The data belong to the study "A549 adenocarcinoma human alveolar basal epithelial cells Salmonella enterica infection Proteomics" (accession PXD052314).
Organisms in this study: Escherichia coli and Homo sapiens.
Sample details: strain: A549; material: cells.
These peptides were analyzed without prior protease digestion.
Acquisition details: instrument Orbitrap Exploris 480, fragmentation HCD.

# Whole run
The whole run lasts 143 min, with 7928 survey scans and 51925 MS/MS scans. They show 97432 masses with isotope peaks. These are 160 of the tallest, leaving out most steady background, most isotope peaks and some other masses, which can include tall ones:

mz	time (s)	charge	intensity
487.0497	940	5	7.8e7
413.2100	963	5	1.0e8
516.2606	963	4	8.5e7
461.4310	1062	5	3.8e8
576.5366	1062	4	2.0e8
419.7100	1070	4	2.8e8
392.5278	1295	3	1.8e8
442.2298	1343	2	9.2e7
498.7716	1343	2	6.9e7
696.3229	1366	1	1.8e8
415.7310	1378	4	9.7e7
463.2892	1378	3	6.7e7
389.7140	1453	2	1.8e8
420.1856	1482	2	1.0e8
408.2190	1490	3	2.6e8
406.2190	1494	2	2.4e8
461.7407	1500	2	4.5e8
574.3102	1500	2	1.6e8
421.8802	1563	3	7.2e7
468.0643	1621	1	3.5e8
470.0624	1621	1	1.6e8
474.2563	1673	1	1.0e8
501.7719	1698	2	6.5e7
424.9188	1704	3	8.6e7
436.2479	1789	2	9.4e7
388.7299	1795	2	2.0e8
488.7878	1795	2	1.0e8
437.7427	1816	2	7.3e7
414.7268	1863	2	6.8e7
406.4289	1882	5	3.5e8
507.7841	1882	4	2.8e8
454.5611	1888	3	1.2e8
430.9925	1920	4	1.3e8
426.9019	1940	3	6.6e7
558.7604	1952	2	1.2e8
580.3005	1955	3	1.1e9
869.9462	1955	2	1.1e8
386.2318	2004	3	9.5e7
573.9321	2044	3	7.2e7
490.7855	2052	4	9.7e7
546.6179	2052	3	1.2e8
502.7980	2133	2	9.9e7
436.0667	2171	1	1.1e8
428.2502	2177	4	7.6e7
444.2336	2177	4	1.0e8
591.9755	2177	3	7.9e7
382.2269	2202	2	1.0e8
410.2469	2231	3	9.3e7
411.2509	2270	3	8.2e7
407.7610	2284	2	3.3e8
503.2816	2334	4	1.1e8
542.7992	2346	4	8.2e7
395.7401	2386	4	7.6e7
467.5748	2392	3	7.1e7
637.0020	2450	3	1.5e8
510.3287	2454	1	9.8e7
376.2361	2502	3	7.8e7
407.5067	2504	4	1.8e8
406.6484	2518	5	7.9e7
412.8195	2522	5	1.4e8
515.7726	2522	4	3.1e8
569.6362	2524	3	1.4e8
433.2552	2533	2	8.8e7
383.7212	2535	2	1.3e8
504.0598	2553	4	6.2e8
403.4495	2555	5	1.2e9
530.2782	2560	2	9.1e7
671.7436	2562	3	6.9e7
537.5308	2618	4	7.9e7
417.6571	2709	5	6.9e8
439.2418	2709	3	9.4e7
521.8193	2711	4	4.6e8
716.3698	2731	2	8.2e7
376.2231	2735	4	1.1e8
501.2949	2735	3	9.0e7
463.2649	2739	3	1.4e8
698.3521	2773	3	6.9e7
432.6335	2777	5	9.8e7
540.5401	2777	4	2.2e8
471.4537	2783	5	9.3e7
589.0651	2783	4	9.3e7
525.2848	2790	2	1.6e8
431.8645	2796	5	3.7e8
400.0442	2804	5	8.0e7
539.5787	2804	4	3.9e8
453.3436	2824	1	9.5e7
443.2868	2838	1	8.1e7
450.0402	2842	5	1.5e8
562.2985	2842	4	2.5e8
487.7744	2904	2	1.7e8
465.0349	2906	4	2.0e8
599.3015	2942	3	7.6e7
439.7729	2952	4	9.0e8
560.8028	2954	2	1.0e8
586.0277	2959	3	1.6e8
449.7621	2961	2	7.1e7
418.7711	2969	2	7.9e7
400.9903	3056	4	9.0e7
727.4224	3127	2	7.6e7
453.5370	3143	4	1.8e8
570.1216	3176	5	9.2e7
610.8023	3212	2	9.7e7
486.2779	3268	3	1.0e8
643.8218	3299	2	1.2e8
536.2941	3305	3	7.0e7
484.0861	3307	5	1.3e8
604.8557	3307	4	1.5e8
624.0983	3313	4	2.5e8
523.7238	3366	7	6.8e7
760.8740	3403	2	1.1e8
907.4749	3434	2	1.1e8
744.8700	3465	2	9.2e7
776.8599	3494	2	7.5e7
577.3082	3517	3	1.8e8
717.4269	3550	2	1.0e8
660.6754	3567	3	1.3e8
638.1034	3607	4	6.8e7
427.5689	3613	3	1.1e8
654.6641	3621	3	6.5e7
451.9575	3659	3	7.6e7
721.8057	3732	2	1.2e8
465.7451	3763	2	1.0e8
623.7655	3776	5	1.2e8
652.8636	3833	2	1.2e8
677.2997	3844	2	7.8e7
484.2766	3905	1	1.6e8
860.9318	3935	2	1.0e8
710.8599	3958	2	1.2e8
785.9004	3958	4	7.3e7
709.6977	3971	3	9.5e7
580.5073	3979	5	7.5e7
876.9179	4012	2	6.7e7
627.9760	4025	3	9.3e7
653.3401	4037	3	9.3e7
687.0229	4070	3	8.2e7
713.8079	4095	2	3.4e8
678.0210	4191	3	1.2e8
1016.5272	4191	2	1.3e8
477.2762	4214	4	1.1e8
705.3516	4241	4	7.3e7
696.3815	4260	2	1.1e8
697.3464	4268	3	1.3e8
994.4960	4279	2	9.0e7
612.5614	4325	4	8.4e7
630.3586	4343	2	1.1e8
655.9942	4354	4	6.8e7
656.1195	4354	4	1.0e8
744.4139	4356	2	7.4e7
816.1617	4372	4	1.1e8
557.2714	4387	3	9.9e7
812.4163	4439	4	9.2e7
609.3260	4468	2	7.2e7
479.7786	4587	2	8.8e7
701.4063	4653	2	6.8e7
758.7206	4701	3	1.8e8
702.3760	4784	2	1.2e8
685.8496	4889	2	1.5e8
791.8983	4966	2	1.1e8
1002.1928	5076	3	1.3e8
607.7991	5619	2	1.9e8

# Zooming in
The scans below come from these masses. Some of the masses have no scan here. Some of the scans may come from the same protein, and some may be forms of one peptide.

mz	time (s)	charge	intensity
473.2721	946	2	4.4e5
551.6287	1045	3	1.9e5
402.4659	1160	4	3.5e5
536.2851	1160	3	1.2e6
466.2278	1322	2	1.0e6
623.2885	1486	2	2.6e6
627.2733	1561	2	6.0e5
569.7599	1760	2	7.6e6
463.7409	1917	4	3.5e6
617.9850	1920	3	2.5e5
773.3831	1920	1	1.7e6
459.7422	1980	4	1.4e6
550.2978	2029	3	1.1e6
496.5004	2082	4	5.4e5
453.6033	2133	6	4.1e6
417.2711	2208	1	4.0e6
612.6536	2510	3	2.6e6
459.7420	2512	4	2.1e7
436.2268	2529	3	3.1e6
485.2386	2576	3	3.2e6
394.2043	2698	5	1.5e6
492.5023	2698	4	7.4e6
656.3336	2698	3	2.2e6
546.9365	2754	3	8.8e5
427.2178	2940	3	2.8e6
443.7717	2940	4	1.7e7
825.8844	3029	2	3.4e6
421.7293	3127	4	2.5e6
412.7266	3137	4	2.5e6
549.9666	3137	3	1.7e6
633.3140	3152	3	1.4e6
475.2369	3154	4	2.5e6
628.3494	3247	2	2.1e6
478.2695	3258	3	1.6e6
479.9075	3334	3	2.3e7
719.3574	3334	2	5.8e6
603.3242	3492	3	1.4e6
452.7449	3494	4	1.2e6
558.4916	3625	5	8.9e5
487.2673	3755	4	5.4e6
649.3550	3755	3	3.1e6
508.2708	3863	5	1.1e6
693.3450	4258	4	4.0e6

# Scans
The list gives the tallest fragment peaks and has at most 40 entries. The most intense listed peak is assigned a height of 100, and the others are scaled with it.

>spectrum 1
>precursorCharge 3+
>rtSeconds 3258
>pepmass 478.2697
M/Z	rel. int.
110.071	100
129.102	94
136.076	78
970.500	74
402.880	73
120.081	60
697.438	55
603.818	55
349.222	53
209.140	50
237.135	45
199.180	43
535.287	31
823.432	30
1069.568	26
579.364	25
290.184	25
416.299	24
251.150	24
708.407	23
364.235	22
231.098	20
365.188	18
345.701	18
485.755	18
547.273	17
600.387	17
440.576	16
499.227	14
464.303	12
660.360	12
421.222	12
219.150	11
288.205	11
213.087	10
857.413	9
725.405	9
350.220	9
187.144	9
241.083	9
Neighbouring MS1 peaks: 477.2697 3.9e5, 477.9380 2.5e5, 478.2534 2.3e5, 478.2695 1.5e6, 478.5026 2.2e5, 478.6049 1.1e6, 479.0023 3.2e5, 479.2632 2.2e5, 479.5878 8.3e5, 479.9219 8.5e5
Peptide candidates: {"LLHVFDEYKRI": "confident"}
Source protein: Annexin A4 (ANXA4, P09525)
Matched peaks: 110.071 -> H immonium; 120.081 -> F immonium; 136.076 -> Y immonium; 199.180 -> a2; 209.140 -> internal HV-28; 237.135 -> internal HV; 251.150 -> internal LH; 288.205 -> y2; 290.184 -> y4^2+; 345.701 -> y5-18^2+; 350.220 -> internal LHV; 364.235 -> b3; 402.880 -> y9^3+; 416.299 -> y3; 440.576 -> y10^3+; 485.755 -> y7^2+; 535.287 -> y8^2+; 579.364 -> y4; 603.818 -> y9^2+; 660.360 -> y10^2+; 708.407 -> y5; 725.405 -> b6; 823.432 -> y6; 970.500 -> y7; 1069.568 -> y8

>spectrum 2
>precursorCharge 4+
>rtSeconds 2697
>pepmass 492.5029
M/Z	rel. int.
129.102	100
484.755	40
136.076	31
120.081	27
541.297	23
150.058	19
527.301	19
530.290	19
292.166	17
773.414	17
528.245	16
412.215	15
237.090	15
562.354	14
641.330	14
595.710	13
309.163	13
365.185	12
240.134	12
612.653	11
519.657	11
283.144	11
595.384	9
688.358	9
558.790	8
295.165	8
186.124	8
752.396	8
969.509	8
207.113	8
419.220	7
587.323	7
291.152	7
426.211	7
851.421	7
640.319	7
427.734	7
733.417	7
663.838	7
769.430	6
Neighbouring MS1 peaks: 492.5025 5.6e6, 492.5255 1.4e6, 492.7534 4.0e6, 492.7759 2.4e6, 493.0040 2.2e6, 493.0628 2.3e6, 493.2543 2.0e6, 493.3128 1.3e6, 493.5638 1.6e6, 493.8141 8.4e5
Peptide candidates: {"MRNKSAYFAEKLYKSM": "confident"}
Source protein: Annexin A4 (ANXA4, P09525)
Matched peaks: 120.081 -> F immonium; 136.076 -> Y immonium; 150.058 -> y1; 237.090 -> y2; 292.166 -> internal YK; 309.163 -> b5^2+; 365.185 -> y3; 426.211 -> b7^2+; 528.245 -> y4; 530.290 -> b4; 558.790 -> y9^2+; 612.653 -> y15^3+; 640.319 -> y10^2+; 641.330 -> y5; 663.838 -> b11^2+; 688.358 -> b6; 752.396 -> y6-17; 769.430 -> y6; 851.421 -> b7; 969.509 -> y8

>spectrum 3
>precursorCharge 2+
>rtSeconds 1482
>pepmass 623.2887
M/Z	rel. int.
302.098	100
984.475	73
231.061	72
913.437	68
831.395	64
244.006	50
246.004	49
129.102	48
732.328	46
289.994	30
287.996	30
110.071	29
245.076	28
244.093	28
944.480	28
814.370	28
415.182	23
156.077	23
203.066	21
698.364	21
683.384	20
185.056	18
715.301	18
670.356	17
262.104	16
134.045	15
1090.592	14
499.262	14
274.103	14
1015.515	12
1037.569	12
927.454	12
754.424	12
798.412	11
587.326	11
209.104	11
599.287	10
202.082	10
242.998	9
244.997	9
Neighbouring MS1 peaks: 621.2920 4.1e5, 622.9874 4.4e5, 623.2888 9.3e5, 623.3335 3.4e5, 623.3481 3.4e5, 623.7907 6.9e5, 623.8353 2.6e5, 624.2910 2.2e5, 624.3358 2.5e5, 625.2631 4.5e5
Peptide candidates: {"DDALVRQDAQD": "confident"}
Source protein: Annexin A4 (ANXA4, P09525)
Matched peaks: 134.045 -> y1; 203.066 -> a2; 231.061 -> b2; 244.093 -> y2-18; 245.076 -> y2-17; 262.104 -> y2; 274.103 -> a3; 302.098 -> b3; 415.182 -> b4; 499.262 -> y9-18^2+; 670.356 -> b6; 715.301 -> y6-17; 732.328 -> y6; 798.412 -> b7; 814.370 -> y7-17; 831.395 -> y7; 913.437 -> b8; 927.454 -> y8-17; 944.480 -> y8; 984.475 -> b9; 1015.515 -> y9

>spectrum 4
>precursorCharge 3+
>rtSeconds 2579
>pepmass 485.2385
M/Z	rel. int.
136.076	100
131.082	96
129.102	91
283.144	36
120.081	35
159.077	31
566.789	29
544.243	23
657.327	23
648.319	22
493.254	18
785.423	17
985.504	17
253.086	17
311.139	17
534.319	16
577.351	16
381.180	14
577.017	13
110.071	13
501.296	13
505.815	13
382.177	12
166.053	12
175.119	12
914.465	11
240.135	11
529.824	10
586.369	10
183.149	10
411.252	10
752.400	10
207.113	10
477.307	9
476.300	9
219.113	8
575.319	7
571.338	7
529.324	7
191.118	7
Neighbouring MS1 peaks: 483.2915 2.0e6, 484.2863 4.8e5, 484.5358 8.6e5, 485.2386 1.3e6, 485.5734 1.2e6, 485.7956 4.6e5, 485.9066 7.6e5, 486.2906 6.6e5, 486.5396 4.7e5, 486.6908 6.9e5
Peptide candidates: {"SAYFAEKLYKSM[Oxidation]": "confident"}
Source protein: Annexin A4 (ANXA4, P09525)
Matched peaks: 120.081 -> F immonium; 131.082 -> a2; 136.076 -> Y immonium; 159.077 -> b2; 166.053 -> y1; 191.118 -> internal FA-28; 219.113 -> internal FA; 253.086 -> y2; 283.144 -> internal YF-28; 311.139 -> internal YF; 381.180 -> y3; 382.177 -> internal AYF; 493.254 -> y8^2+; 544.243 -> y4; 566.789 -> y9^2+; 648.319 -> y10^2+; 657.327 -> y5; 785.423 -> y6; 914.465 -> y7; 985.504 -> y8

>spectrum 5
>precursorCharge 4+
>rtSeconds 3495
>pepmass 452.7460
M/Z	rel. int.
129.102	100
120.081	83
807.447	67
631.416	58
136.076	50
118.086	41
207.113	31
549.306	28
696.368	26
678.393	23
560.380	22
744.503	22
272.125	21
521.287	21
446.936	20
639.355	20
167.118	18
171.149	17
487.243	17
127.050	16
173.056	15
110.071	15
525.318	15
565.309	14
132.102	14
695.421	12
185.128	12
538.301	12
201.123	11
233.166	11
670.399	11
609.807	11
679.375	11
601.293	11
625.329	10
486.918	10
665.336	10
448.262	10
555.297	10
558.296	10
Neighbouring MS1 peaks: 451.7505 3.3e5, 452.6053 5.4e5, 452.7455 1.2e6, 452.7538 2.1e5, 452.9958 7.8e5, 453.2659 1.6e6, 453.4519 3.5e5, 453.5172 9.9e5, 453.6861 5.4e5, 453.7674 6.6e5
Peptide candidates: {"AGEKKWGTDEVKFLTV": "fairly confident"}
Source protein: Annexin A4 (ANXA4, P09525)
Matched peaks: 118.086 -> y1; 120.081 -> F immonium; 201.123 -> y2-18; 487.243 -> b9^2+; 601.293 -> b11^2+; 665.336 -> b12^2+

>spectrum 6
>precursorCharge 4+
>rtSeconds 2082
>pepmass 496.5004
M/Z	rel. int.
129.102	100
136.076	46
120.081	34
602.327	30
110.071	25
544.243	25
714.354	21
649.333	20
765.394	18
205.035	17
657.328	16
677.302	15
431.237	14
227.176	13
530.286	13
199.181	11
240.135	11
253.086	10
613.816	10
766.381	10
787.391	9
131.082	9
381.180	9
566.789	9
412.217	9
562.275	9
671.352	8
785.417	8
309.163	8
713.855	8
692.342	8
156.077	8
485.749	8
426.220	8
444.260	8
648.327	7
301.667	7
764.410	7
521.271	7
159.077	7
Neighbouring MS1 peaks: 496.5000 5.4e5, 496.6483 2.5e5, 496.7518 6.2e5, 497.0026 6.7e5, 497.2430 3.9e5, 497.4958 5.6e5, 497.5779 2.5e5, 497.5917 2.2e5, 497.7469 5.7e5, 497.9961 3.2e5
Against scan 2, the neutral mass is about 15.99 Da heavier. Recurring here: scan 2's b4 and b5^2+. Shifted by that mass: scan 2's y2 to 253.086, y3 to 381.180, y4 to 544.243, y5 to 657.328, y6 to 785.417.
Peptide candidates: {"MRNKSAYFAEKLYKSM[Oxidation]": "confident"}
Source protein: Annexin A4 (ANXA4, P09525)
Matched peaks: 120.081 -> F immonium; 136.076 -> Y immonium; 253.086 -> y2; 309.163 -> b5^2+; 381.180 -> y3; 530.286 -> b4; 544.243 -> y4; 566.789 -> y9^2+; 648.327 -> y10^2+; 657.328 -> y5; 785.417 -> y6

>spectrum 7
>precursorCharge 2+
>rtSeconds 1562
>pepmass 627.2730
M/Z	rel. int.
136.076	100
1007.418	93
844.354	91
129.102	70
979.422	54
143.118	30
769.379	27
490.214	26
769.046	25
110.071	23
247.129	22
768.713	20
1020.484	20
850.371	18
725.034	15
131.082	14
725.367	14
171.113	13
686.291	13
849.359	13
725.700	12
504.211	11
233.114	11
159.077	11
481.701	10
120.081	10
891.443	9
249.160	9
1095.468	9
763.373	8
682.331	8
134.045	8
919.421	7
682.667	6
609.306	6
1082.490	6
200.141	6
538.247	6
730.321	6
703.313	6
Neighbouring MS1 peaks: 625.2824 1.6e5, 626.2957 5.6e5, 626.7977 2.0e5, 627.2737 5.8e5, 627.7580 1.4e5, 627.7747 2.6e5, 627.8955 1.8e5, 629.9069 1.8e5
Peptide candidates: {"SAGGRDEGNYLD": "fairly confident"}
Source protein: Annexin A4 (ANXA4, P09525)
Matched peaks: 131.082 -> a2; 134.045 -> y1; 136.076 -> Y immonium; 159.077 -> b2; 247.129 -> y2; 504.211 -> b10^2+; 844.354 -> b9; 979.422 -> a10; 1007.418 -> b10; 1095.468 -> y10

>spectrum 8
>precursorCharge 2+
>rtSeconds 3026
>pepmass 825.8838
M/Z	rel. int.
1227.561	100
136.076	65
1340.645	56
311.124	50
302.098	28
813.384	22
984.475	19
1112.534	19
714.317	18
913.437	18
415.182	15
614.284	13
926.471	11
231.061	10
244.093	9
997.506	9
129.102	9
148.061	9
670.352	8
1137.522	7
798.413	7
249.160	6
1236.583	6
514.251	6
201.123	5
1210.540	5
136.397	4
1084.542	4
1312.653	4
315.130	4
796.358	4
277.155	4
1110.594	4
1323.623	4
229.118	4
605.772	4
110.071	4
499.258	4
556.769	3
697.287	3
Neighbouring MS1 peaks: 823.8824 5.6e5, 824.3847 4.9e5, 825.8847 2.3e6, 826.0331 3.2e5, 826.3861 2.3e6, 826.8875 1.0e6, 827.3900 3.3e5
Relative to scan 3, the neutral mass is about 405.19 Da heavier. Shared peaks include scan 3's b2, b3, b4, b6, b7, b8 and b9. Shifted by that mass: that scan's y6 to 1137.522 (y9 here), y7 to 1236.583 (y10 here).
Peptide candidates: {"DDALVRQDAQDLYE": "confident"}
Source protein: Annexin A4 (ANXA4, P09525)
Matched peaks: 136.076 -> Y immonium; 148.061 -> y1; 201.123 -> internal DL-28; 229.118 -> internal DL; 231.061 -> b2; 244.093 -> internal QD; 249.160 -> internal LY-28; 277.155 -> internal LY; 302.098 -> b3; 311.124 -> y2; 315.130 -> internal QDA; 415.182 -> b4; 514.251 -> b5; 556.769 -> b10^2+; 605.772 -> b11-17^2+; 614.284 -> b11^2+; 670.352 -> b6; 798.413 -> b7; 913.437 -> b8; 984.475 -> b9; 1084.542 -> a10; 1112.534 -> b10; 1137.522 -> y9; 1210.540 -> b11-17; 1227.561 -> b11; 1236.583 -> y10; 1312.653 -> a12; 1323.623 -> b12-17; 1340.645 -> b12

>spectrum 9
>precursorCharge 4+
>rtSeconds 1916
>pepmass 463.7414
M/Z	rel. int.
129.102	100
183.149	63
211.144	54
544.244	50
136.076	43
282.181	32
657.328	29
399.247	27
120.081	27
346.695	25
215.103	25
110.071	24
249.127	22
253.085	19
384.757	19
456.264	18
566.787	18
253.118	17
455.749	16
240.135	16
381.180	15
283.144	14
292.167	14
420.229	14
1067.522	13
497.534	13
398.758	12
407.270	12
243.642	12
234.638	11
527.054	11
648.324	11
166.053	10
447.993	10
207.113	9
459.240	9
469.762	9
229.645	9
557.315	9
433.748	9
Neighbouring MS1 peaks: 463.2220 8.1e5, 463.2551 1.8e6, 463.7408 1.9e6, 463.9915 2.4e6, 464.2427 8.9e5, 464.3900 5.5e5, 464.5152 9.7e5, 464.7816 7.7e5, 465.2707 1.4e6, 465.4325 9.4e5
Relative to scan 6, the neutral mass is about 131.04 Da lighter. Recurring here: that scan's y2, y3, y4, y5, y9^2+ and y10^2+. Moved by the same mass, divided by the ion's charge: that scan's b4 to 399.247 (b3 here), b5^2+ to 243.642 (b4^2+ here).
Peptide candidates: {"RNKSAYFAEKLYKSM[Oxidation]": "confident"}
Source protein: Annexin A4 (ANXA4, P09525)
Matched peaks: 120.081 -> F immonium; 136.076 -> Y immonium; 166.053 -> y1; 234.638 -> b4-18^2+; 243.642 -> b4^2+; 253.085 -> y2; 381.180 -> y3; 399.247 -> b3; 459.240 -> prec-18^4+; 544.244 -> y4; 557.315 -> b5; 566.787 -> y9^2+; 648.324 -> y10^2+; 657.328 -> y5; 1067.522 -> b9

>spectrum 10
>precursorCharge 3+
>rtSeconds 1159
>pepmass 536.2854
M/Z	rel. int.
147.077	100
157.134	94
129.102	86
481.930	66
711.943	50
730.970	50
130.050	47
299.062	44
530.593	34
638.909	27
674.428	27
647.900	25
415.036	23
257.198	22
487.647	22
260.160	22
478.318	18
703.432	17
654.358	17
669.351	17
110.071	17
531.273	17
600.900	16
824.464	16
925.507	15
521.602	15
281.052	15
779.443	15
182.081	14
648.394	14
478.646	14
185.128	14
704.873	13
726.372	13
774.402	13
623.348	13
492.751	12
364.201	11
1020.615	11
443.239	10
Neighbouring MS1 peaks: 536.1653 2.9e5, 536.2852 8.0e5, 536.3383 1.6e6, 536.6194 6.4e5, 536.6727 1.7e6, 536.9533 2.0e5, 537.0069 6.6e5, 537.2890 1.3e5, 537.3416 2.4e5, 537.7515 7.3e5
Peptide candidates: {"RNTAQRQEIRTAY": "fairly confident"}
Source protein: Annexin A4 (ANXA4, P09525)
Matched peaks: 182.081 -> y1; 364.201 -> b6^2+; 443.239 -> b4; 492.751 -> b8^2+; 623.348 -> y5; 669.351 -> b11-17^2+; 704.873 -> b12-17^2+

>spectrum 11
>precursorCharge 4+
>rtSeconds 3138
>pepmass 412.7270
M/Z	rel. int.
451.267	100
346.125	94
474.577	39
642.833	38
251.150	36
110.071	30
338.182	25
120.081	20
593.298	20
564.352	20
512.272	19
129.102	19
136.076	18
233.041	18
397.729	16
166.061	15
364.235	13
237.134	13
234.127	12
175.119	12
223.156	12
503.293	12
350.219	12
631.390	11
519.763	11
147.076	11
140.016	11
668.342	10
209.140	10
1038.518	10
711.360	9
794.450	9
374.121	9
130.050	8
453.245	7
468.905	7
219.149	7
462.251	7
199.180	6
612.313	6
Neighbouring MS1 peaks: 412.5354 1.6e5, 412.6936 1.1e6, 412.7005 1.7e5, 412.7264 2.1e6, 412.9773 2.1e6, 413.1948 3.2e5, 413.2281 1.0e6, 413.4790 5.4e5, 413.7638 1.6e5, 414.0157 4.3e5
Against scan 1, the neutral mass is about 215.09 Da heavier. The peaks in common include scan 1's b3. Moved by the same mass, divided by the ion's charge: scan 1's y2 to 503.293 (y4 here), y3 to 631.390 (y5 here), y4 to 794.450 (y6 here), y4^2+ to 397.729 (y6^2+ here), y6 to 1038.518 (y8 here).
Peptide candidates: {"LLHVFDEYKRISQ": "confident"}
Source protein: Annexin A4 (ANXA4, P09525)
Matched peaks: 110.071 -> H immonium; 120.081 -> F immonium; 130.050 -> y1-17; 136.076 -> Y immonium; 147.076 -> y1; 199.180 -> a2; 209.140 -> internal HV-28; 223.156 -> internal LH-28; 237.134 -> internal HV; 251.150 -> internal LH; 350.219 -> internal LHV; 364.235 -> b3; 397.729 -> y6^2+; 453.245 -> y7-18^2+; 462.251 -> y7^2+; 474.577 -> y11^3+; 503.293 -> y4; 512.272 -> y12^3+; 519.763 -> y8^2+; 593.298 -> y9^2+; 631.390 -> y5; 642.833 -> y10^2+; 711.360 -> y11^2+; 794.450 -> y6; 1038.518 -> y8

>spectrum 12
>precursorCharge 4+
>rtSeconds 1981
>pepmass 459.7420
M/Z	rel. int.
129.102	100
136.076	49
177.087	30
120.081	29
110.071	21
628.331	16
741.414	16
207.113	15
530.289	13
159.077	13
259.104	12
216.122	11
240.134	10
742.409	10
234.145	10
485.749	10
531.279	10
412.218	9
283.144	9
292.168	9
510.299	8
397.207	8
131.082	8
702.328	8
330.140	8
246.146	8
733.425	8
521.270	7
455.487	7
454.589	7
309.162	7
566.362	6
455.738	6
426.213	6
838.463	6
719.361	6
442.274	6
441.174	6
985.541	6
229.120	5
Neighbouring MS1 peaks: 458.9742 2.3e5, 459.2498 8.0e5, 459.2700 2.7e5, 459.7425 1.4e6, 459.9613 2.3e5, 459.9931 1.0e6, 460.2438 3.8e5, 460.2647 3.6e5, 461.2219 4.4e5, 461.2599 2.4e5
Compared with scan 2, this peptide measures about 131.04 Da lighter. Shared peaks include scan 2's b4, b5^2+ and b7^2+. Moved by the same mass: scan 2's y3 to 234.145 (y2 here), y4 to 397.207 (y3 here), y5 to 510.299 (y4 here), y8 to 838.463 (y7 here).
Peptide candidates: {"MRNKSAYFAEKLYKS": "confident"}
Source protein: Annexin A4 (ANXA4, P09525)
Matched peaks: 120.081 -> F immonium; 136.076 -> Y immonium; 234.145 -> y2; 309.162 -> b5^2+; 397.207 -> y3; 426.213 -> b7^2+; 455.487 -> prec-17^4+; 455.738 -> prec-17^4+ 13C; 510.299 -> y4; 530.289 -> b4; 838.463 -> y7; 985.541 -> y8

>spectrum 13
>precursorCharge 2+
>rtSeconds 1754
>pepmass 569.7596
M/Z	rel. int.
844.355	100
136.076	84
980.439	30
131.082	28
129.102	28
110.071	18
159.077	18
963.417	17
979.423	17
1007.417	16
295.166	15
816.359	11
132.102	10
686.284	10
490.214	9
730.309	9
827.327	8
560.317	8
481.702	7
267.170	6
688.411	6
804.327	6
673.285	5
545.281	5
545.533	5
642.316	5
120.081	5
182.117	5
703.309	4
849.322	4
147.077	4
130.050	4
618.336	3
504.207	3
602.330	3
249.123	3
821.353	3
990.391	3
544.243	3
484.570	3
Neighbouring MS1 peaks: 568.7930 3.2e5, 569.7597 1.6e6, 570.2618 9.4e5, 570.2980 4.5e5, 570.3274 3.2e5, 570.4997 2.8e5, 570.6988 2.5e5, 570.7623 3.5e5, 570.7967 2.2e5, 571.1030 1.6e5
Relative to scan 7, this peptide measures about 115.03 Da lighter. The peaks in common include that scan's b2, b9, b10 and b10^2+. Moved by the same mass: scan 7's y2 to 132.102 (y1 here), y10 to 980.439 (y9 here).
Peptide candidates: {"SAGGRDEGNYL": "confident"}
Source protein: Annexin A4 (ANXA4, P09525)
Matched peaks: 131.082 -> a2; 132.102 -> y1; 136.076 -> Y immonium; 159.077 -> b2; 295.166 -> y2; 504.207 -> b10^2+; 544.243 -> b6; 673.285 -> b7; 730.309 -> b8; 816.359 -> a9; 827.327 -> b9-17; 844.355 -> b9; 963.417 -> y9-17; 979.423 -> a10; 980.439 -> y9; 990.391 -> b10-17; 1007.417 -> b10

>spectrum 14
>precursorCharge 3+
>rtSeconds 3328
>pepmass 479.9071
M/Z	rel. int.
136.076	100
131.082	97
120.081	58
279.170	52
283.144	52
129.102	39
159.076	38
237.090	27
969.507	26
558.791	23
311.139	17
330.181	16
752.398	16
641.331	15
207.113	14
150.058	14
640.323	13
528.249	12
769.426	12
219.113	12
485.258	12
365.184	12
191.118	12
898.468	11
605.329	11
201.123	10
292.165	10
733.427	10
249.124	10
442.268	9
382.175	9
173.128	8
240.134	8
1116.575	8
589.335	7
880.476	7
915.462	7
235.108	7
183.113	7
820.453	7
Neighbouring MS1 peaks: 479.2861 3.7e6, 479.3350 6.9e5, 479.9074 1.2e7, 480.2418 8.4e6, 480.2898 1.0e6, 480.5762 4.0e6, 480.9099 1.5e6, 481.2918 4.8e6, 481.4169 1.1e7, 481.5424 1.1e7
Against scan 4, this peptide measures about 15.99 Da lighter. Recurring here: that scan's b2. Shifted by that mass: that scan's y1 to 150.058, y2 to 237.090, y3 to 365.184, y4 to 528.249, y5 to 641.331.
Peptide candidates: {"SAYFAEKLYKSM": "confident"}
Source protein: Annexin A4 (ANXA4, P09525)
Matched peaks: 120.081 -> F immonium; 131.082 -> a2; 136.076 -> Y immonium; 150.058 -> y1; 159.076 -> b2; 191.118 -> internal FA-28; 207.113 -> internal AY-28; 219.113 -> internal FA; 235.108 -> internal AY; 237.090 -> y2; 283.144 -> internal YF-28; 292.165 -> internal YK; 311.139 -> internal YF; 365.184 -> y3; 382.175 -> internal AYF; 442.268 -> internal AEKL; 485.258 -> y8^2+; 528.249 -> y4; 558.791 -> y9^2+; 640.323 -> y10^2+; 641.331 -> y5; 752.398 -> y6-17; 769.426 -> y6; 898.468 -> y7; 969.507 -> y8; 1116.575 -> y9

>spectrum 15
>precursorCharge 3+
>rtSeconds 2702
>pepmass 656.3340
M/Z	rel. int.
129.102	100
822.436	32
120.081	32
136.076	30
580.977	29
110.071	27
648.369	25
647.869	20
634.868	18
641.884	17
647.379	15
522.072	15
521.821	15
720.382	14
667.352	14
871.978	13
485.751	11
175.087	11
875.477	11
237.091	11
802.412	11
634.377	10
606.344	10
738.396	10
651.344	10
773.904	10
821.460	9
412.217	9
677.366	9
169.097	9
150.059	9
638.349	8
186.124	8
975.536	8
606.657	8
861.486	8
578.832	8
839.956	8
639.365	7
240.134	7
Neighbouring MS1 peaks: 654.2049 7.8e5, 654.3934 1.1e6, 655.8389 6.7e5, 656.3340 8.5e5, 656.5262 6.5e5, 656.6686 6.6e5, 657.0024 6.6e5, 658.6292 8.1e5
Peptide candidates: {"MRNKSAYFAEKLYKSM": "tentative"}
Source protein: Annexin A4 (ANXA4, P09525), if the peptide is right
Matched peaks: 120.081 -> F immonium; 136.076 -> Y immonium; 150.059 -> y1; 237.091 -> y2; 720.382 -> b12^2+

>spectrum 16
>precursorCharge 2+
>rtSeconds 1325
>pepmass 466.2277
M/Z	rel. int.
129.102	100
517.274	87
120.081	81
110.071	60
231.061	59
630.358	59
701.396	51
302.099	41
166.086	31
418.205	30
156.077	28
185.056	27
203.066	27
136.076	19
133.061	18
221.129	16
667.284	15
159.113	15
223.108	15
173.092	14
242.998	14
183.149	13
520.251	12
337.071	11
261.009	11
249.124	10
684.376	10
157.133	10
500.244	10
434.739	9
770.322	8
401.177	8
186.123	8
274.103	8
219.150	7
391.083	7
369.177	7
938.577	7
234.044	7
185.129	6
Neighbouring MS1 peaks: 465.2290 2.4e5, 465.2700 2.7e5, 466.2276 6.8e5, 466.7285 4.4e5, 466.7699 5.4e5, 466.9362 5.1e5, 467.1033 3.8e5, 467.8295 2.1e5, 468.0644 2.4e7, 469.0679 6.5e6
Compared with scan 3, the neutral mass is about 314.12 Da lighter. Shared peaks include scan 3's b2 and b3. Moved by the same mass: scan 3's y6 to 418.205 (y3 here), y7 to 517.274 (y4 here), y8 to 630.358 (y5 here), y9 to 701.396 (y6 here).
Peptide candidates: {"DDALVRQD": "confident"}
Source protein: Annexin A4 (ANXA4, P09525)
Matched peaks: 203.066 -> a2; 231.061 -> b2; 274.103 -> a3; 302.099 -> b3; 401.177 -> y3-17; 418.205 -> y3; 500.244 -> y4-17; 517.274 -> y4; 630.358 -> y5; 701.396 -> y6

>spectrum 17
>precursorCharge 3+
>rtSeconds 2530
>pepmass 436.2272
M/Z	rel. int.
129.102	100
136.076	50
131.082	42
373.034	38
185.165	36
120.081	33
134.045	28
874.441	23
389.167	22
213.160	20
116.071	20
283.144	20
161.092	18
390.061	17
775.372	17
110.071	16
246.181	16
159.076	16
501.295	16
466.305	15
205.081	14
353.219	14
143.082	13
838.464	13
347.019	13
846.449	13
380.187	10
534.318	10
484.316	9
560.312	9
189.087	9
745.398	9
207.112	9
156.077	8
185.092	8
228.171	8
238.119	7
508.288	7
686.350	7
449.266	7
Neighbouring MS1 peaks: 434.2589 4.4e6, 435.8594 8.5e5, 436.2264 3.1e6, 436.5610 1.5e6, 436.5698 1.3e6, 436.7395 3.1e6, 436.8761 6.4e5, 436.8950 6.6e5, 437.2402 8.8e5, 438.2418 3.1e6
Peptide candidates: {"SAYFAEKLYKS": "tentative"}
Source protein: Annexin A4 (ANXA4, P09525), if the peptide is right
Matched peaks: 120.081 -> F immonium; 131.082 -> a2; 136.076 -> Y immonium; 159.076 -> b2; 380.187 -> y3-17; 838.464 -> y7

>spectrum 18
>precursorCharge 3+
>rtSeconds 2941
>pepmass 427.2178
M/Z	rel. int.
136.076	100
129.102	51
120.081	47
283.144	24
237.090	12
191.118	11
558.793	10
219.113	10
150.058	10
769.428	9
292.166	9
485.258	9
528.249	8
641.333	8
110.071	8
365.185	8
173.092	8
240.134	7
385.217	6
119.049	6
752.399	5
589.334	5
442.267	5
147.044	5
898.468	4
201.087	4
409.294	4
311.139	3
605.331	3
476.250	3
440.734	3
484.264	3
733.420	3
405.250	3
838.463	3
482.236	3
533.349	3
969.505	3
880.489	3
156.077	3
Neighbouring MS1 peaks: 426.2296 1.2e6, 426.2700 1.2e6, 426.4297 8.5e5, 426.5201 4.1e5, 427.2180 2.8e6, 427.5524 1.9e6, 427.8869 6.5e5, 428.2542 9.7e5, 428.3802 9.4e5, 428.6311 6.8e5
Compared with scan 14, this peptide measures about 158.07 Da lighter. Shared peaks include scan 14's y3, y4, y5, y6, y7, y8, y8^2+ and y9^2+.
Peptide candidates: {"YFAEKLYKSM": "confident"}
Source protein: Annexin A4 (ANXA4, P09525)
Matched peaks: 120.081 -> F immonium; 136.076 -> Y immonium; 150.058 -> y1; 173.092 -> internal AE-28; 191.118 -> internal FA-28; 201.087 -> internal AE; 219.113 -> internal FA; 237.090 -> y2; 283.144 -> a2; 292.166 -> internal YK; 311.139 -> b2; 365.185 -> y3; 385.217 -> y6^2+; 405.250 -> internal KLY; 440.734 -> y7-18^2+; 442.267 -> internal AEKL; 476.250 -> y8-18^2+; 485.258 -> y8^2+; 528.249 -> y4; 533.349 -> internal KLYK; 558.793 -> y9^2+; 641.333 -> y5; 752.399 -> b6; 769.428 -> y6; 898.468 -> y7; 969.505 -> y8

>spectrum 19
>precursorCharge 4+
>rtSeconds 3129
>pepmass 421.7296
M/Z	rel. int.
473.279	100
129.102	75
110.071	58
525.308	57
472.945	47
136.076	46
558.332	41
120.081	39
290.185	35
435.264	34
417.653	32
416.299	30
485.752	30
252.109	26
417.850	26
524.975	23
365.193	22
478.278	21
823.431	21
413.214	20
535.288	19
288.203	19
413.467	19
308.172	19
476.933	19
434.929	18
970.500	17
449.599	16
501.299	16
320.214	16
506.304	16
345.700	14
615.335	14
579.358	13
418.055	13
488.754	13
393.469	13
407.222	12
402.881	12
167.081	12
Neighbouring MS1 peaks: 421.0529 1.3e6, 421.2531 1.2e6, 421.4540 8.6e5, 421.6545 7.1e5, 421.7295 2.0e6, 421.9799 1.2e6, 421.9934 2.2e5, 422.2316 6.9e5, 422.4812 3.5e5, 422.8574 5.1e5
Against scan 1, the neutral mass is about 251.10 Da heavier. Recurring here: scan 1's y3, y4, y4^2+, y6, y7, y7^2+, y8^2+ and y9^3+. Moved by the same mass: that scan's b3 to 615.335 (b5 here).
Peptide candidates: {"NHLLHVFDEYKRI": "confident"}
Source protein: Annexin A4 (ANXA4, P09525)
Matched peaks: 110.071 -> H immonium; 120.081 -> F immonium; 136.076 -> Y immonium; 252.109 -> b2; 288.203 -> y2; 290.185 -> y4^2+; 308.172 -> b5^2+; 345.700 -> y5-18^2+; 365.193 -> b3; 402.881 -> y9^3+; 416.299 -> y3; 478.278 -> b4; 485.752 -> y7^2+; 488.754 -> b8^2+; 535.288 -> y8^2+; 579.358 -> y4; 615.335 -> b5; 823.431 -> y6; 970.500 -> y7

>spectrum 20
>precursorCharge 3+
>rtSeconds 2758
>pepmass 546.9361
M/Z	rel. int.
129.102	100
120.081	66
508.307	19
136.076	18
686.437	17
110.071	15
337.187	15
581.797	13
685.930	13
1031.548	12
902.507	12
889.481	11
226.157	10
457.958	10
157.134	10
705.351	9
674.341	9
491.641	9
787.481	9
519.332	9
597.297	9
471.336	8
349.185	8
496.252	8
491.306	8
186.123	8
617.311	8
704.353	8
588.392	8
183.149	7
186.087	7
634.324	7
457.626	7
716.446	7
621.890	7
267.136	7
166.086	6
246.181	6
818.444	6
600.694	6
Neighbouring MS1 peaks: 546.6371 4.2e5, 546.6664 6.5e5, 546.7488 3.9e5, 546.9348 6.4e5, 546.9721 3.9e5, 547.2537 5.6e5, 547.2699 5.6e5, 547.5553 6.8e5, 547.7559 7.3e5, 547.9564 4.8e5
Peptide candidates: {"SGFNAMEDAQTLRKA": "confident"}
Source protein: Annexin A4 (ANXA4, P09525)
Matched peaks: 120.081 -> F immonium; 581.797 -> y10^2+; 588.392 -> y5; 617.311 -> y11^2+; 674.341 -> y12^2+; 716.446 -> y6; 787.481 -> y7; 902.507 -> y8; 1031.548 -> y9

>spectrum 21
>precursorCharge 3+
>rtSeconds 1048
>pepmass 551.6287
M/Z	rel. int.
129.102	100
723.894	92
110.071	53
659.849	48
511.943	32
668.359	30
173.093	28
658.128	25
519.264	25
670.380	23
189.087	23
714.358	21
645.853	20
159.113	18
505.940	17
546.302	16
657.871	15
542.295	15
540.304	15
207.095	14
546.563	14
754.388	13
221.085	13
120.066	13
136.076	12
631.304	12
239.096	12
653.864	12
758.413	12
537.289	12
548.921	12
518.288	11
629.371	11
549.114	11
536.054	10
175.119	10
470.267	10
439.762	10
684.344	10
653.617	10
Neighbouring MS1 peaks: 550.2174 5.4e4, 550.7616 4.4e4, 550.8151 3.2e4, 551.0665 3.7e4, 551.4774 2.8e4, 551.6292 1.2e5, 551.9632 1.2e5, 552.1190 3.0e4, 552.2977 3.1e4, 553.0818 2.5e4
Peptide candidates: {"TAQRQEIRTAYKST": "fairly confident"}
Source protein: Annexin A4 (ANXA4, P09525)
Matched peaks: 120.066 -> y1; 136.076 -> Y immonium; 173.093 -> b2; 189.087 -> y2-18; 207.095 -> y2; 470.267 -> y8^2+; 659.849 -> b11^2+; 668.359 -> y11-17^2+; 714.358 -> b6; 723.894 -> b12^2+; 758.413 -> b13-18^2+

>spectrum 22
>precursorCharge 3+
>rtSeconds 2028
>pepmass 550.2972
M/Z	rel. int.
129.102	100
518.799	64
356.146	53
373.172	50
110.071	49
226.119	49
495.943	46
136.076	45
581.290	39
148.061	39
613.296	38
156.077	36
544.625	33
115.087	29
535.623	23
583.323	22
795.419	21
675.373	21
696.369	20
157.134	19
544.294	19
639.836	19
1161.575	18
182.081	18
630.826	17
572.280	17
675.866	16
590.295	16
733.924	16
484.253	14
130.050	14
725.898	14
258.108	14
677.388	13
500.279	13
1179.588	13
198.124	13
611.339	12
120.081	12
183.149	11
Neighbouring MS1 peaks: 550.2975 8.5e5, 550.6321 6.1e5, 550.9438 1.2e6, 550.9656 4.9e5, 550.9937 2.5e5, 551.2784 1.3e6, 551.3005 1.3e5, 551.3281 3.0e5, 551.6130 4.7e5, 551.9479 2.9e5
Peptide candidates: {"RTPEEIRRISQTY": "fairly confident"}
Source protein: Annexin A4 (ANXA4, P09525)
Matched peaks: 136.076 -> Y immonium; 182.081 -> y1; 356.146 -> internal PEE; 484.253 -> b4; 518.799 -> y8^2+; 544.294 -> prec-18^3+; 544.625 -> prec-17^3+; 583.323 -> y9^2+; 611.339 -> b10-17^2+; 613.296 -> b5; 675.373 -> b11-17^2+; 696.369 -> y11^2+; 725.898 -> b12-17^2+

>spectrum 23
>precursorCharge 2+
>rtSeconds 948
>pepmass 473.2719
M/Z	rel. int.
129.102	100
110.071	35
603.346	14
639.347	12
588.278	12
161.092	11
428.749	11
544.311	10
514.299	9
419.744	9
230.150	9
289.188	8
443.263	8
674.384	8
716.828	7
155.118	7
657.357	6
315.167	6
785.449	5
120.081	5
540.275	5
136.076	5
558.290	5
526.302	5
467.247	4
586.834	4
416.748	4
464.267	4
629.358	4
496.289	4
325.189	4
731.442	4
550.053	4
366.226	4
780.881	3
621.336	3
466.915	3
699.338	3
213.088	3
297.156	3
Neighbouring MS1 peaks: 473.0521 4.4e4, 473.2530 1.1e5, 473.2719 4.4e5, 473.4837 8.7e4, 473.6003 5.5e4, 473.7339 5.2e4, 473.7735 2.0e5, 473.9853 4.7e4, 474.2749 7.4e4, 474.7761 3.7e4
Peptide candidates: {"[Acetyl]-ATKGGTVKAA": "confident"}
Source protein: Annexin A4 (ANXA4, P09525)
Matched peaks: 161.092 -> y2; 289.188 -> y3; 315.167 -> internal GGTV; 325.189 -> b3-18; 366.226 -> y8^2+; 416.748 -> y9^2+; 419.744 -> b9-18^2+; 428.749 -> b9^2+; 464.267 -> prec-18^2+; 540.275 -> b6-18; 558.290 -> b6; 603.346 -> y7; 629.358 -> a7; 639.347 -> b7-18; 657.357 -> b7; 731.442 -> y8; 785.449 -> b8

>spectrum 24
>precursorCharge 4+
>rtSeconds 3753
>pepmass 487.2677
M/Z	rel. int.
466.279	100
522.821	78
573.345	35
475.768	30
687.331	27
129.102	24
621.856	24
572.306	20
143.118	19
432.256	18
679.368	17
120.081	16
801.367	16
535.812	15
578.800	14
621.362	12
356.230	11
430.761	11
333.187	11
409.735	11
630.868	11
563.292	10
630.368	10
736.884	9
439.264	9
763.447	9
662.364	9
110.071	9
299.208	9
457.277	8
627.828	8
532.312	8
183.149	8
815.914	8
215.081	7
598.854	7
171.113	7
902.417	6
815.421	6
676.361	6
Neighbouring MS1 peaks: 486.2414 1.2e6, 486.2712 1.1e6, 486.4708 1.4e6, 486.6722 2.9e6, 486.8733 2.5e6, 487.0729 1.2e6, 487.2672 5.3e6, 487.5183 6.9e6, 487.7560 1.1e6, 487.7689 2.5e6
Peptide candidates: {"KGLGTDDNTLIRVMVSRA": "confident"}
Source protein: Annexin A4 (ANXA4, P09525)
Matched peaks: 143.118 -> internal GL-28; 171.113 -> internal GL; 299.208 -> b3; 333.187 -> y3; 356.230 -> b4; 409.735 -> y7^2+; 432.256 -> y4; 439.264 -> b5-18; 457.277 -> b5; 466.279 -> y8^2+; 522.821 -> y9^2+; 563.292 -> y5; 572.306 -> b6; 573.345 -> y10^2+; 621.362 -> y11-18^2+; 621.856 -> y11-17^2+; 630.368 -> y11^2+; 630.868 -> y11^2+ 13C; 662.364 -> y6; 679.368 -> y12-17^2+; 687.331 -> b7; 736.884 -> y13-17^2+; 801.367 -> b8; 815.421 -> y15-18^2+; 815.914 -> y15-17^2+; 902.417 -> b9

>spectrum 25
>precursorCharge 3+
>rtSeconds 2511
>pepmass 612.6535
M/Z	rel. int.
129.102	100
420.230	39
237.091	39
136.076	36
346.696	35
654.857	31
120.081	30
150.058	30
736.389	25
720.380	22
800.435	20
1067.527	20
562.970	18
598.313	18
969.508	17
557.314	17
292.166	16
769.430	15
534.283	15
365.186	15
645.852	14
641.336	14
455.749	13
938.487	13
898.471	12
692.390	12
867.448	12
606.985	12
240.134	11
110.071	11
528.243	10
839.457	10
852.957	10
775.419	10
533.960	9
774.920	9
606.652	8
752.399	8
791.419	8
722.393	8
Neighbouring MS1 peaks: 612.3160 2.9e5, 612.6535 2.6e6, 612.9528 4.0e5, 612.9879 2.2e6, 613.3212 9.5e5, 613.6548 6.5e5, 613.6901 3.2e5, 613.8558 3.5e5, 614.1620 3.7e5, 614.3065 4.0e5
Compared with scan 9, this peptide measures about 16.00 Da lighter. Recurring here: that scan's b5 and b9. Moved by the same mass: scan 9's y1 to 150.058, y2 to 237.091, y3 to 365.186, y5 to 641.336.
Peptide candidates: {"RNKSAYFAEKLYKSM": "confident"}
Source protein: Annexin A4 (ANXA4, P09525)
Matched peaks: 120.081 -> F immonium; 136.076 -> Y immonium; 150.058 -> y1; 237.091 -> y2; 292.166 -> internal YK; 365.186 -> y3; 557.314 -> b5; 598.313 -> b10^2+; 606.652 -> prec-18^3+; 606.985 -> prec-17^3+; 641.336 -> y5; 645.852 -> b11-18^2+; 654.857 -> b11^2+; 720.380 -> b6; 736.389 -> b12^2+; 752.399 -> y6-17; 769.430 -> y6; 800.435 -> b13^2+; 839.457 -> a7; 867.448 -> b7; 898.471 -> y7; 938.487 -> b8; 969.508 -> y8; 1067.527 -> b9

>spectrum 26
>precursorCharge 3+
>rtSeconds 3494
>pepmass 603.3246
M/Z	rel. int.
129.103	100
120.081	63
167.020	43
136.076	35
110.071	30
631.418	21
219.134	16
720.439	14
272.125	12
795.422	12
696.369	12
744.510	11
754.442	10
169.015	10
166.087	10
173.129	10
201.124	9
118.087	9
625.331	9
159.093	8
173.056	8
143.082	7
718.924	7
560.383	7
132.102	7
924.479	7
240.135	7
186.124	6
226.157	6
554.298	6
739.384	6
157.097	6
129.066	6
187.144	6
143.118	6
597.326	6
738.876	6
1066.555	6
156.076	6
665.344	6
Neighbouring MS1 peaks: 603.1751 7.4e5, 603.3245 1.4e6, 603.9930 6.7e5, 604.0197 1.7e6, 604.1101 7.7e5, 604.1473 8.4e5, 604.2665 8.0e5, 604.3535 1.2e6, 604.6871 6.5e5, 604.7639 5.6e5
Peptide candidates: {"AGEKKWGTDEVKFLTV": "fairly confident"}
Source protein: Annexin A4 (ANXA4, P09525)
Matched peaks: 118.087 -> y1; 120.081 -> F immonium; 129.066 -> b2; 159.093 -> W immonium; 201.124 -> y2-18; 219.134 -> y2; 597.326 -> prec-18^3+; 665.344 -> b12^2+; 738.876 -> b13^2+; 739.384 -> b7-18; 795.422 -> b14^2+

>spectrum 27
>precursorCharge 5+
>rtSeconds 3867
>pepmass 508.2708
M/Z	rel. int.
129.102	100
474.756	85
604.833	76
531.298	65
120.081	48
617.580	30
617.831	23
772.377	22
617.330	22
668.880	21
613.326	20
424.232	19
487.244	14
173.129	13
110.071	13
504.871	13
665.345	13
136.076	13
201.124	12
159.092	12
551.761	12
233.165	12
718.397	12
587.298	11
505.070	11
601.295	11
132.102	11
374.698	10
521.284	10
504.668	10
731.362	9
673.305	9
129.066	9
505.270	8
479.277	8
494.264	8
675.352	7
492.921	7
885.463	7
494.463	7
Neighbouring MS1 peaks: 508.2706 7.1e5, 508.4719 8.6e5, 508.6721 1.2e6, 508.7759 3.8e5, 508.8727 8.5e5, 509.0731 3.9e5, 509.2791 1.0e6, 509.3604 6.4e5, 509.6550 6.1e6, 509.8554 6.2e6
Relative to scan 5, the neutral mass is about 729.36 Da heavier. The peaks in common include scan 5's b9^2+, b11^2+ and b12^2+.
Peptide candidates: {"AGEKKWGTDEVKFLTVLCSRNR": "confident"}
Source protein: Annexin A4 (ANXA4, P09525)
Matched peaks: 120.081 -> F immonium; 129.066 -> b2; 159.092 -> W immonium; 173.129 -> internal TV-28; 201.124 -> internal TV; 374.698 -> y6^2+; 424.232 -> y7^2+; 474.756 -> y8^2+; 479.277 -> y12^3+; 487.244 -> b9^2+; 492.921 -> b13^3+; 504.668 -> prec-18^5+; 504.871 -> prec-17^5+; 505.070 -> prec-17^5+ 13C; 505.270 -> prec-17^5+ 13C2; 531.298 -> y9^2+; 551.761 -> b10^2+; 601.295 -> b11^2+; 604.833 -> y10^2+; 613.326 -> y16^3+; 665.345 -> b12^2+; 668.880 -> y11^2+; 675.352 -> y17^3+; 731.362 -> y6-17

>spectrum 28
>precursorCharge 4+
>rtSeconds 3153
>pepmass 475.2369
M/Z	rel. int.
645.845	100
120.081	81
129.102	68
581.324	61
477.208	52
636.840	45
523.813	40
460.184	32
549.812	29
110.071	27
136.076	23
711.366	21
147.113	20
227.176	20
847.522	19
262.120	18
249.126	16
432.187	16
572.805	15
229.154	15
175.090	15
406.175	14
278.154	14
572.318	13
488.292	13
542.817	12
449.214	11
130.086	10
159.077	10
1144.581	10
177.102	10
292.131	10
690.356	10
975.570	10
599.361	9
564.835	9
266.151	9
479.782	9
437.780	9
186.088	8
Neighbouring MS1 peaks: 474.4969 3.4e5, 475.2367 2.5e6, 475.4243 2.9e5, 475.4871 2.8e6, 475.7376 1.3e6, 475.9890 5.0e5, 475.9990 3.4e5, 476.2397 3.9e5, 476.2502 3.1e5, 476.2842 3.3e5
Against scan 20, this peptide measures about 259.13 Da heavier. Shifted by that mass, divided by the ion's charge: scan 20's y5 to 847.522 (y7 here), y6 to 975.570 (y8 here), y10^2+ to 711.366 (y12^2+ here).
Peptide candidates: {"SGFNAMEDAQTLRKAMK": "confident"}
Source protein: Annexin A4 (ANXA4, P09525)
Matched peaks: 120.081 -> F immonium; 129.102 -> y1-18; 130.086 -> y1-17; 147.113 -> y1; 186.088 -> internal NA; 262.120 -> internal FN; 278.154 -> y2; 292.131 -> b3; 406.175 -> b4; 449.214 -> a5; 460.184 -> b5-17; 477.208 -> b5; 479.782 -> y8-17^2+; 488.292 -> y8^2+; 523.813 -> y9^2+; 572.318 -> y10-18^2+; 572.805 -> y10-17^2+; 581.324 -> y10^2+; 636.840 -> y11-18^2+; 645.845 -> y11^2+; 711.366 -> y12^2+; 847.522 -> y7; 975.570 -> y8

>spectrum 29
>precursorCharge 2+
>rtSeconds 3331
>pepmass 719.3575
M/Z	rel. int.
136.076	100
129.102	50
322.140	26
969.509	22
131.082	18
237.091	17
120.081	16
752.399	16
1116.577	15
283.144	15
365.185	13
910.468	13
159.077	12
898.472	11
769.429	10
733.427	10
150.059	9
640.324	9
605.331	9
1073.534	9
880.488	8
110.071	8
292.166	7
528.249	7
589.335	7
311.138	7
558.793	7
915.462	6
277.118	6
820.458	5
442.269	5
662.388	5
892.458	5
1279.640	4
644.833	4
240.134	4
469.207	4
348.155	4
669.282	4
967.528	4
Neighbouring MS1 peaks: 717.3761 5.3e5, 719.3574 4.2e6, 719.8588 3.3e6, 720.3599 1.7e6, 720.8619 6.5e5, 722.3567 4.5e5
The same neutral mass as scan 14, at another charge and at about the same time. Shared peaks include that scan's y3, y4, y6, y7, y8, y9, y9^2+ and y10^2+.
Peptide candidates: {"SAYFAEKLYKSM": "confident"}
Source protein: Annexin A4 (ANXA4, P09525)
Matched peaks: 120.081 -> F immonium; 131.082 -> a2; 136.076 -> Y immonium; 150.059 -> y1; 159.077 -> b2; 237.091 -> y2; 283.144 -> internal YF-28; 292.166 -> internal YK; 311.138 -> internal YF; 322.140 -> b3; 348.155 -> y3-17; 365.185 -> y3; 442.269 -> internal AEKL; 469.207 -> b4; 528.249 -> y4; 558.793 -> y9^2+; 640.324 -> y10^2+; 644.833 -> b11^2+; 669.282 -> b6; 752.399 -> y6-17; 769.429 -> y6; 892.458 -> b8-18; 898.472 -> y7; 910.468 -> b8; 969.509 -> y8; 1073.534 -> b9; 1116.577 -> y9; 1279.640 -> y10

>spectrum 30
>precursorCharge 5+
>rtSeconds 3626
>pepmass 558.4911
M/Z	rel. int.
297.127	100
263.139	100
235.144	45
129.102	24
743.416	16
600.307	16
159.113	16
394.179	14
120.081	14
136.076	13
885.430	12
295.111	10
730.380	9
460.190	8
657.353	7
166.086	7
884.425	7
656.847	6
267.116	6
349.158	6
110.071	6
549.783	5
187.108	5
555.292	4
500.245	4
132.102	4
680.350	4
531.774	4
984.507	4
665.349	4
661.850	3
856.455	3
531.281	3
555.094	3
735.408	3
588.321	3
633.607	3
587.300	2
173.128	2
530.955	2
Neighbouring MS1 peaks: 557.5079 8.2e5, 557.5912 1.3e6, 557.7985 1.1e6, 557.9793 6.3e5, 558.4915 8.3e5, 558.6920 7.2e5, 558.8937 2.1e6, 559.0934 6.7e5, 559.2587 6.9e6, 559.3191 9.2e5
Compared with scan 27, this peptide measures about 251.10 Da heavier. Recurring here: that scan's b12^2+. Moved by the same mass, divided by the ion's charge: that scan's y6^2+ to 500.245 (y8^2+ here), y7^2+ to 549.783 (y9^2+ here), y8^2+ to 600.307 (y10^2+ here), y9^2+ to 656.847 (y11^2+ here), y10^2+ to 730.380 (y12^2+ here).
Peptide candidates: {"AGEKKWGTDEVKFLTVLCSRNRNH": "tentative"}
Source protein: Annexin A4 (ANXA4, P09525), if the peptide is right
Matched peaks: 110.071 -> H immonium; 120.081 -> F immonium; 500.245 -> y8^2+; 549.783 -> y9^2+; 555.094 -> prec-17^5+; 555.292 -> prec-17^5+ 13C; 600.307 -> y10^2+; 656.847 -> y11^2+; 657.353 -> y11^2+ 13C; 665.349 -> b12^2+; 730.380 -> y12^2+

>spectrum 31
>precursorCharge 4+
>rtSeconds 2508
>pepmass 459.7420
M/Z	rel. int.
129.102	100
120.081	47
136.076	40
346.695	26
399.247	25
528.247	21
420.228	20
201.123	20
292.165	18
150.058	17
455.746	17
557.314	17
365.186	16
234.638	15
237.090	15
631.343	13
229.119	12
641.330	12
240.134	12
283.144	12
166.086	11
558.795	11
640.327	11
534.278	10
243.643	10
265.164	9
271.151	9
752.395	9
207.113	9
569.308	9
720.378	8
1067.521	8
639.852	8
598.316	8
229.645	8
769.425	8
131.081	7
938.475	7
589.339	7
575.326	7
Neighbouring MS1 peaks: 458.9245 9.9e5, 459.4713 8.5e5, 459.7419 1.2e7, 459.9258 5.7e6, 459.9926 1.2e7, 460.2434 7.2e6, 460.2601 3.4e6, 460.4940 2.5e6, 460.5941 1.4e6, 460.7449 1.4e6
The same neutral mass as scan 25, at another charge and at about the same time. The peaks in common include scan 25's b8, b9, b10^2+, y1, y2, y3, y5 and y6.
Peptide candidates: {"RNKSAYFAEKLYKSM": "confident"}
Source protein: Annexin A4 (ANXA4, P09525)
Matched peaks: 120.081 -> F immonium; 136.076 -> Y immonium; 150.058 -> y1; 234.638 -> b4-18^2+; 237.090 -> y2; 243.643 -> b4^2+; 271.151 -> b2; 292.165 -> internal YK; 365.186 -> y3; 399.247 -> b3; 528.247 -> y4; 557.314 -> b5; 558.795 -> y9^2+; 598.316 -> b10^2+; 640.327 -> y10^2+; 641.330 -> y5; 720.378 -> b6; 752.395 -> y6-17; 769.425 -> y6; 938.475 -> b8; 1067.521 -> b9

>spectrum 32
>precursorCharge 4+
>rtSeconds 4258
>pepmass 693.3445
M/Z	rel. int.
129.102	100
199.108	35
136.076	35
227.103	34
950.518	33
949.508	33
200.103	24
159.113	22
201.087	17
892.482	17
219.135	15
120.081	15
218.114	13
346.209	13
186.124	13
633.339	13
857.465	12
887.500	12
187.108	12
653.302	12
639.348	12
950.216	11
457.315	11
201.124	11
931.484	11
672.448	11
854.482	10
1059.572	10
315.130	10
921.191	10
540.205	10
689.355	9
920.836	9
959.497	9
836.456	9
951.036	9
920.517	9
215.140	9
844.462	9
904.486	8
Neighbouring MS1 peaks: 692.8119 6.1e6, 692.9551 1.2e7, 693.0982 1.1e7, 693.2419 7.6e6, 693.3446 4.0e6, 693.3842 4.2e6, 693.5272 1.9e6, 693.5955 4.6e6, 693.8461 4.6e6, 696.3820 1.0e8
Peptide candidates: {"QDAQDLYEAGEKKWGTDEVKFLTV": "tentative"}
Source protein: Annexin A4 (ANXA4, P09525), if the peptide is right
Matched peaks: 120.081 -> F immonium; 136.076 -> Y immonium; 201.124 -> y2-18; 219.135 -> y2; 315.130 -> b3; 540.205 -> b5-18; 653.302 -> b6-18; 904.486 -> y16^2+; 950.518 -> y8

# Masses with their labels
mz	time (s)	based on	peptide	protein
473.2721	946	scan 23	[Acetyl]-ATKGGTVKAA	ANXA4
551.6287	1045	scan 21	TAQRQEIRTAYKST	ANXA4
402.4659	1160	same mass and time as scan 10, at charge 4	RNTAQRQEIRTAY	ANXA4
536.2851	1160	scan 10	RNTAQRQEIRTAY	ANXA4
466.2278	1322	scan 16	DDALVRQD	ANXA4
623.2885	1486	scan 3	DDALVRQDAQD	ANXA4
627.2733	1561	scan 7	SAGGRDEGNYLD	ANXA4
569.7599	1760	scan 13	SAGGRDEGNYL	ANXA4
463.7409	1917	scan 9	RNKSAYFAEKLYKSM[Oxidation]	ANXA4
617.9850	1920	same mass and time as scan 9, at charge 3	RNKSAYFAEKLYKSM[Oxidation]	ANXA4
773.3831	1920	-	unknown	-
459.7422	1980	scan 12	MRNKSAYFAEKLYKS	ANXA4
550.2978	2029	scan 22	RTPEEIRRISQTY	ANXA4
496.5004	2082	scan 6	MRNKSAYFAEKLYKSM[Oxidation]	ANXA4
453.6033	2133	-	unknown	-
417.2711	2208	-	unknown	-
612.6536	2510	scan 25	RNKSAYFAEKLYKSM	ANXA4
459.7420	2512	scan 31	RNKSAYFAEKLYKSM	ANXA4
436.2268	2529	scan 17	SAYFAEKLYKS (uncertain)	ANXA4, if the peptide is right
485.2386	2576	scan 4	SAYFAEKLYKSM[Oxidation]	ANXA4
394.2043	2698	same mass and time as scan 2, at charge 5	MRNKSAYFAEKLYKSM	ANXA4
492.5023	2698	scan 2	MRNKSAYFAEKLYKSM	ANXA4
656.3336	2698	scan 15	MRNKSAYFAEKLYKSM (uncertain)	ANXA4, if the peptide is right
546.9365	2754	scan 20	SGFNAMEDAQTLRKA	ANXA4
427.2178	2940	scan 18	YFAEKLYKSM	ANXA4
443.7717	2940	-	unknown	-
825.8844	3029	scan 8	DDALVRQDAQDLYE	ANXA4
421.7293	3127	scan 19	NHLLHVFDEYKRI	ANXA4
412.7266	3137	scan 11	LLHVFDEYKRISQ	ANXA4
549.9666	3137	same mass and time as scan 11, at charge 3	LLHVFDEYKRISQ	ANXA4
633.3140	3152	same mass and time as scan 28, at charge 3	SGFNAMEDAQTLRKAMK	ANXA4
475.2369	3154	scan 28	SGFNAMEDAQTLRKAMK	ANXA4
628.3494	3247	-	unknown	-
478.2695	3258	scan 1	LLHVFDEYKRI	ANXA4
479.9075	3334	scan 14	SAYFAEKLYKSM	ANXA4
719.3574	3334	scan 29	SAYFAEKLYKSM	ANXA4
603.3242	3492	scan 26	AGEKKWGTDEVKFLTV	ANXA4
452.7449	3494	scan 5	AGEKKWGTDEVKFLTV	ANXA4
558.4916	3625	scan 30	AGEKKWGTDEVKFLTVLCSRNRNH (uncertain)	ANXA4, if the peptide is right
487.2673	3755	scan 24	KGLGTDDNTLIRVMVSRA	ANXA4
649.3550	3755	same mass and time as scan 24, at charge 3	KGLGTDDNTLIRVMVSRA	ANXA4
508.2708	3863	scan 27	AGEKKWGTDEVKFLTVLCSRNR	ANXA4
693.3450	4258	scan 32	QDAQDLYEAGEKKWGTDEVKFLTV (uncertain)	ANXA4, if the peptide is right

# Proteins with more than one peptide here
- Scans 1, 2, 3, 4, 5, 6, 7, 8, 9, 10, 11, 12, 13, 14, 16, 18, 19, 20, 21, 22, 23, 24, 25, 26, 27, 28, 29 and 31: 22 peptides of Annexin A4 (ANXA4, P09525). These scans cover residues 2-28, 44-59, 116-128, 156-217 and 243-276 of its 319 residues. Scans 15, 17, 30 and 32 may belong here too.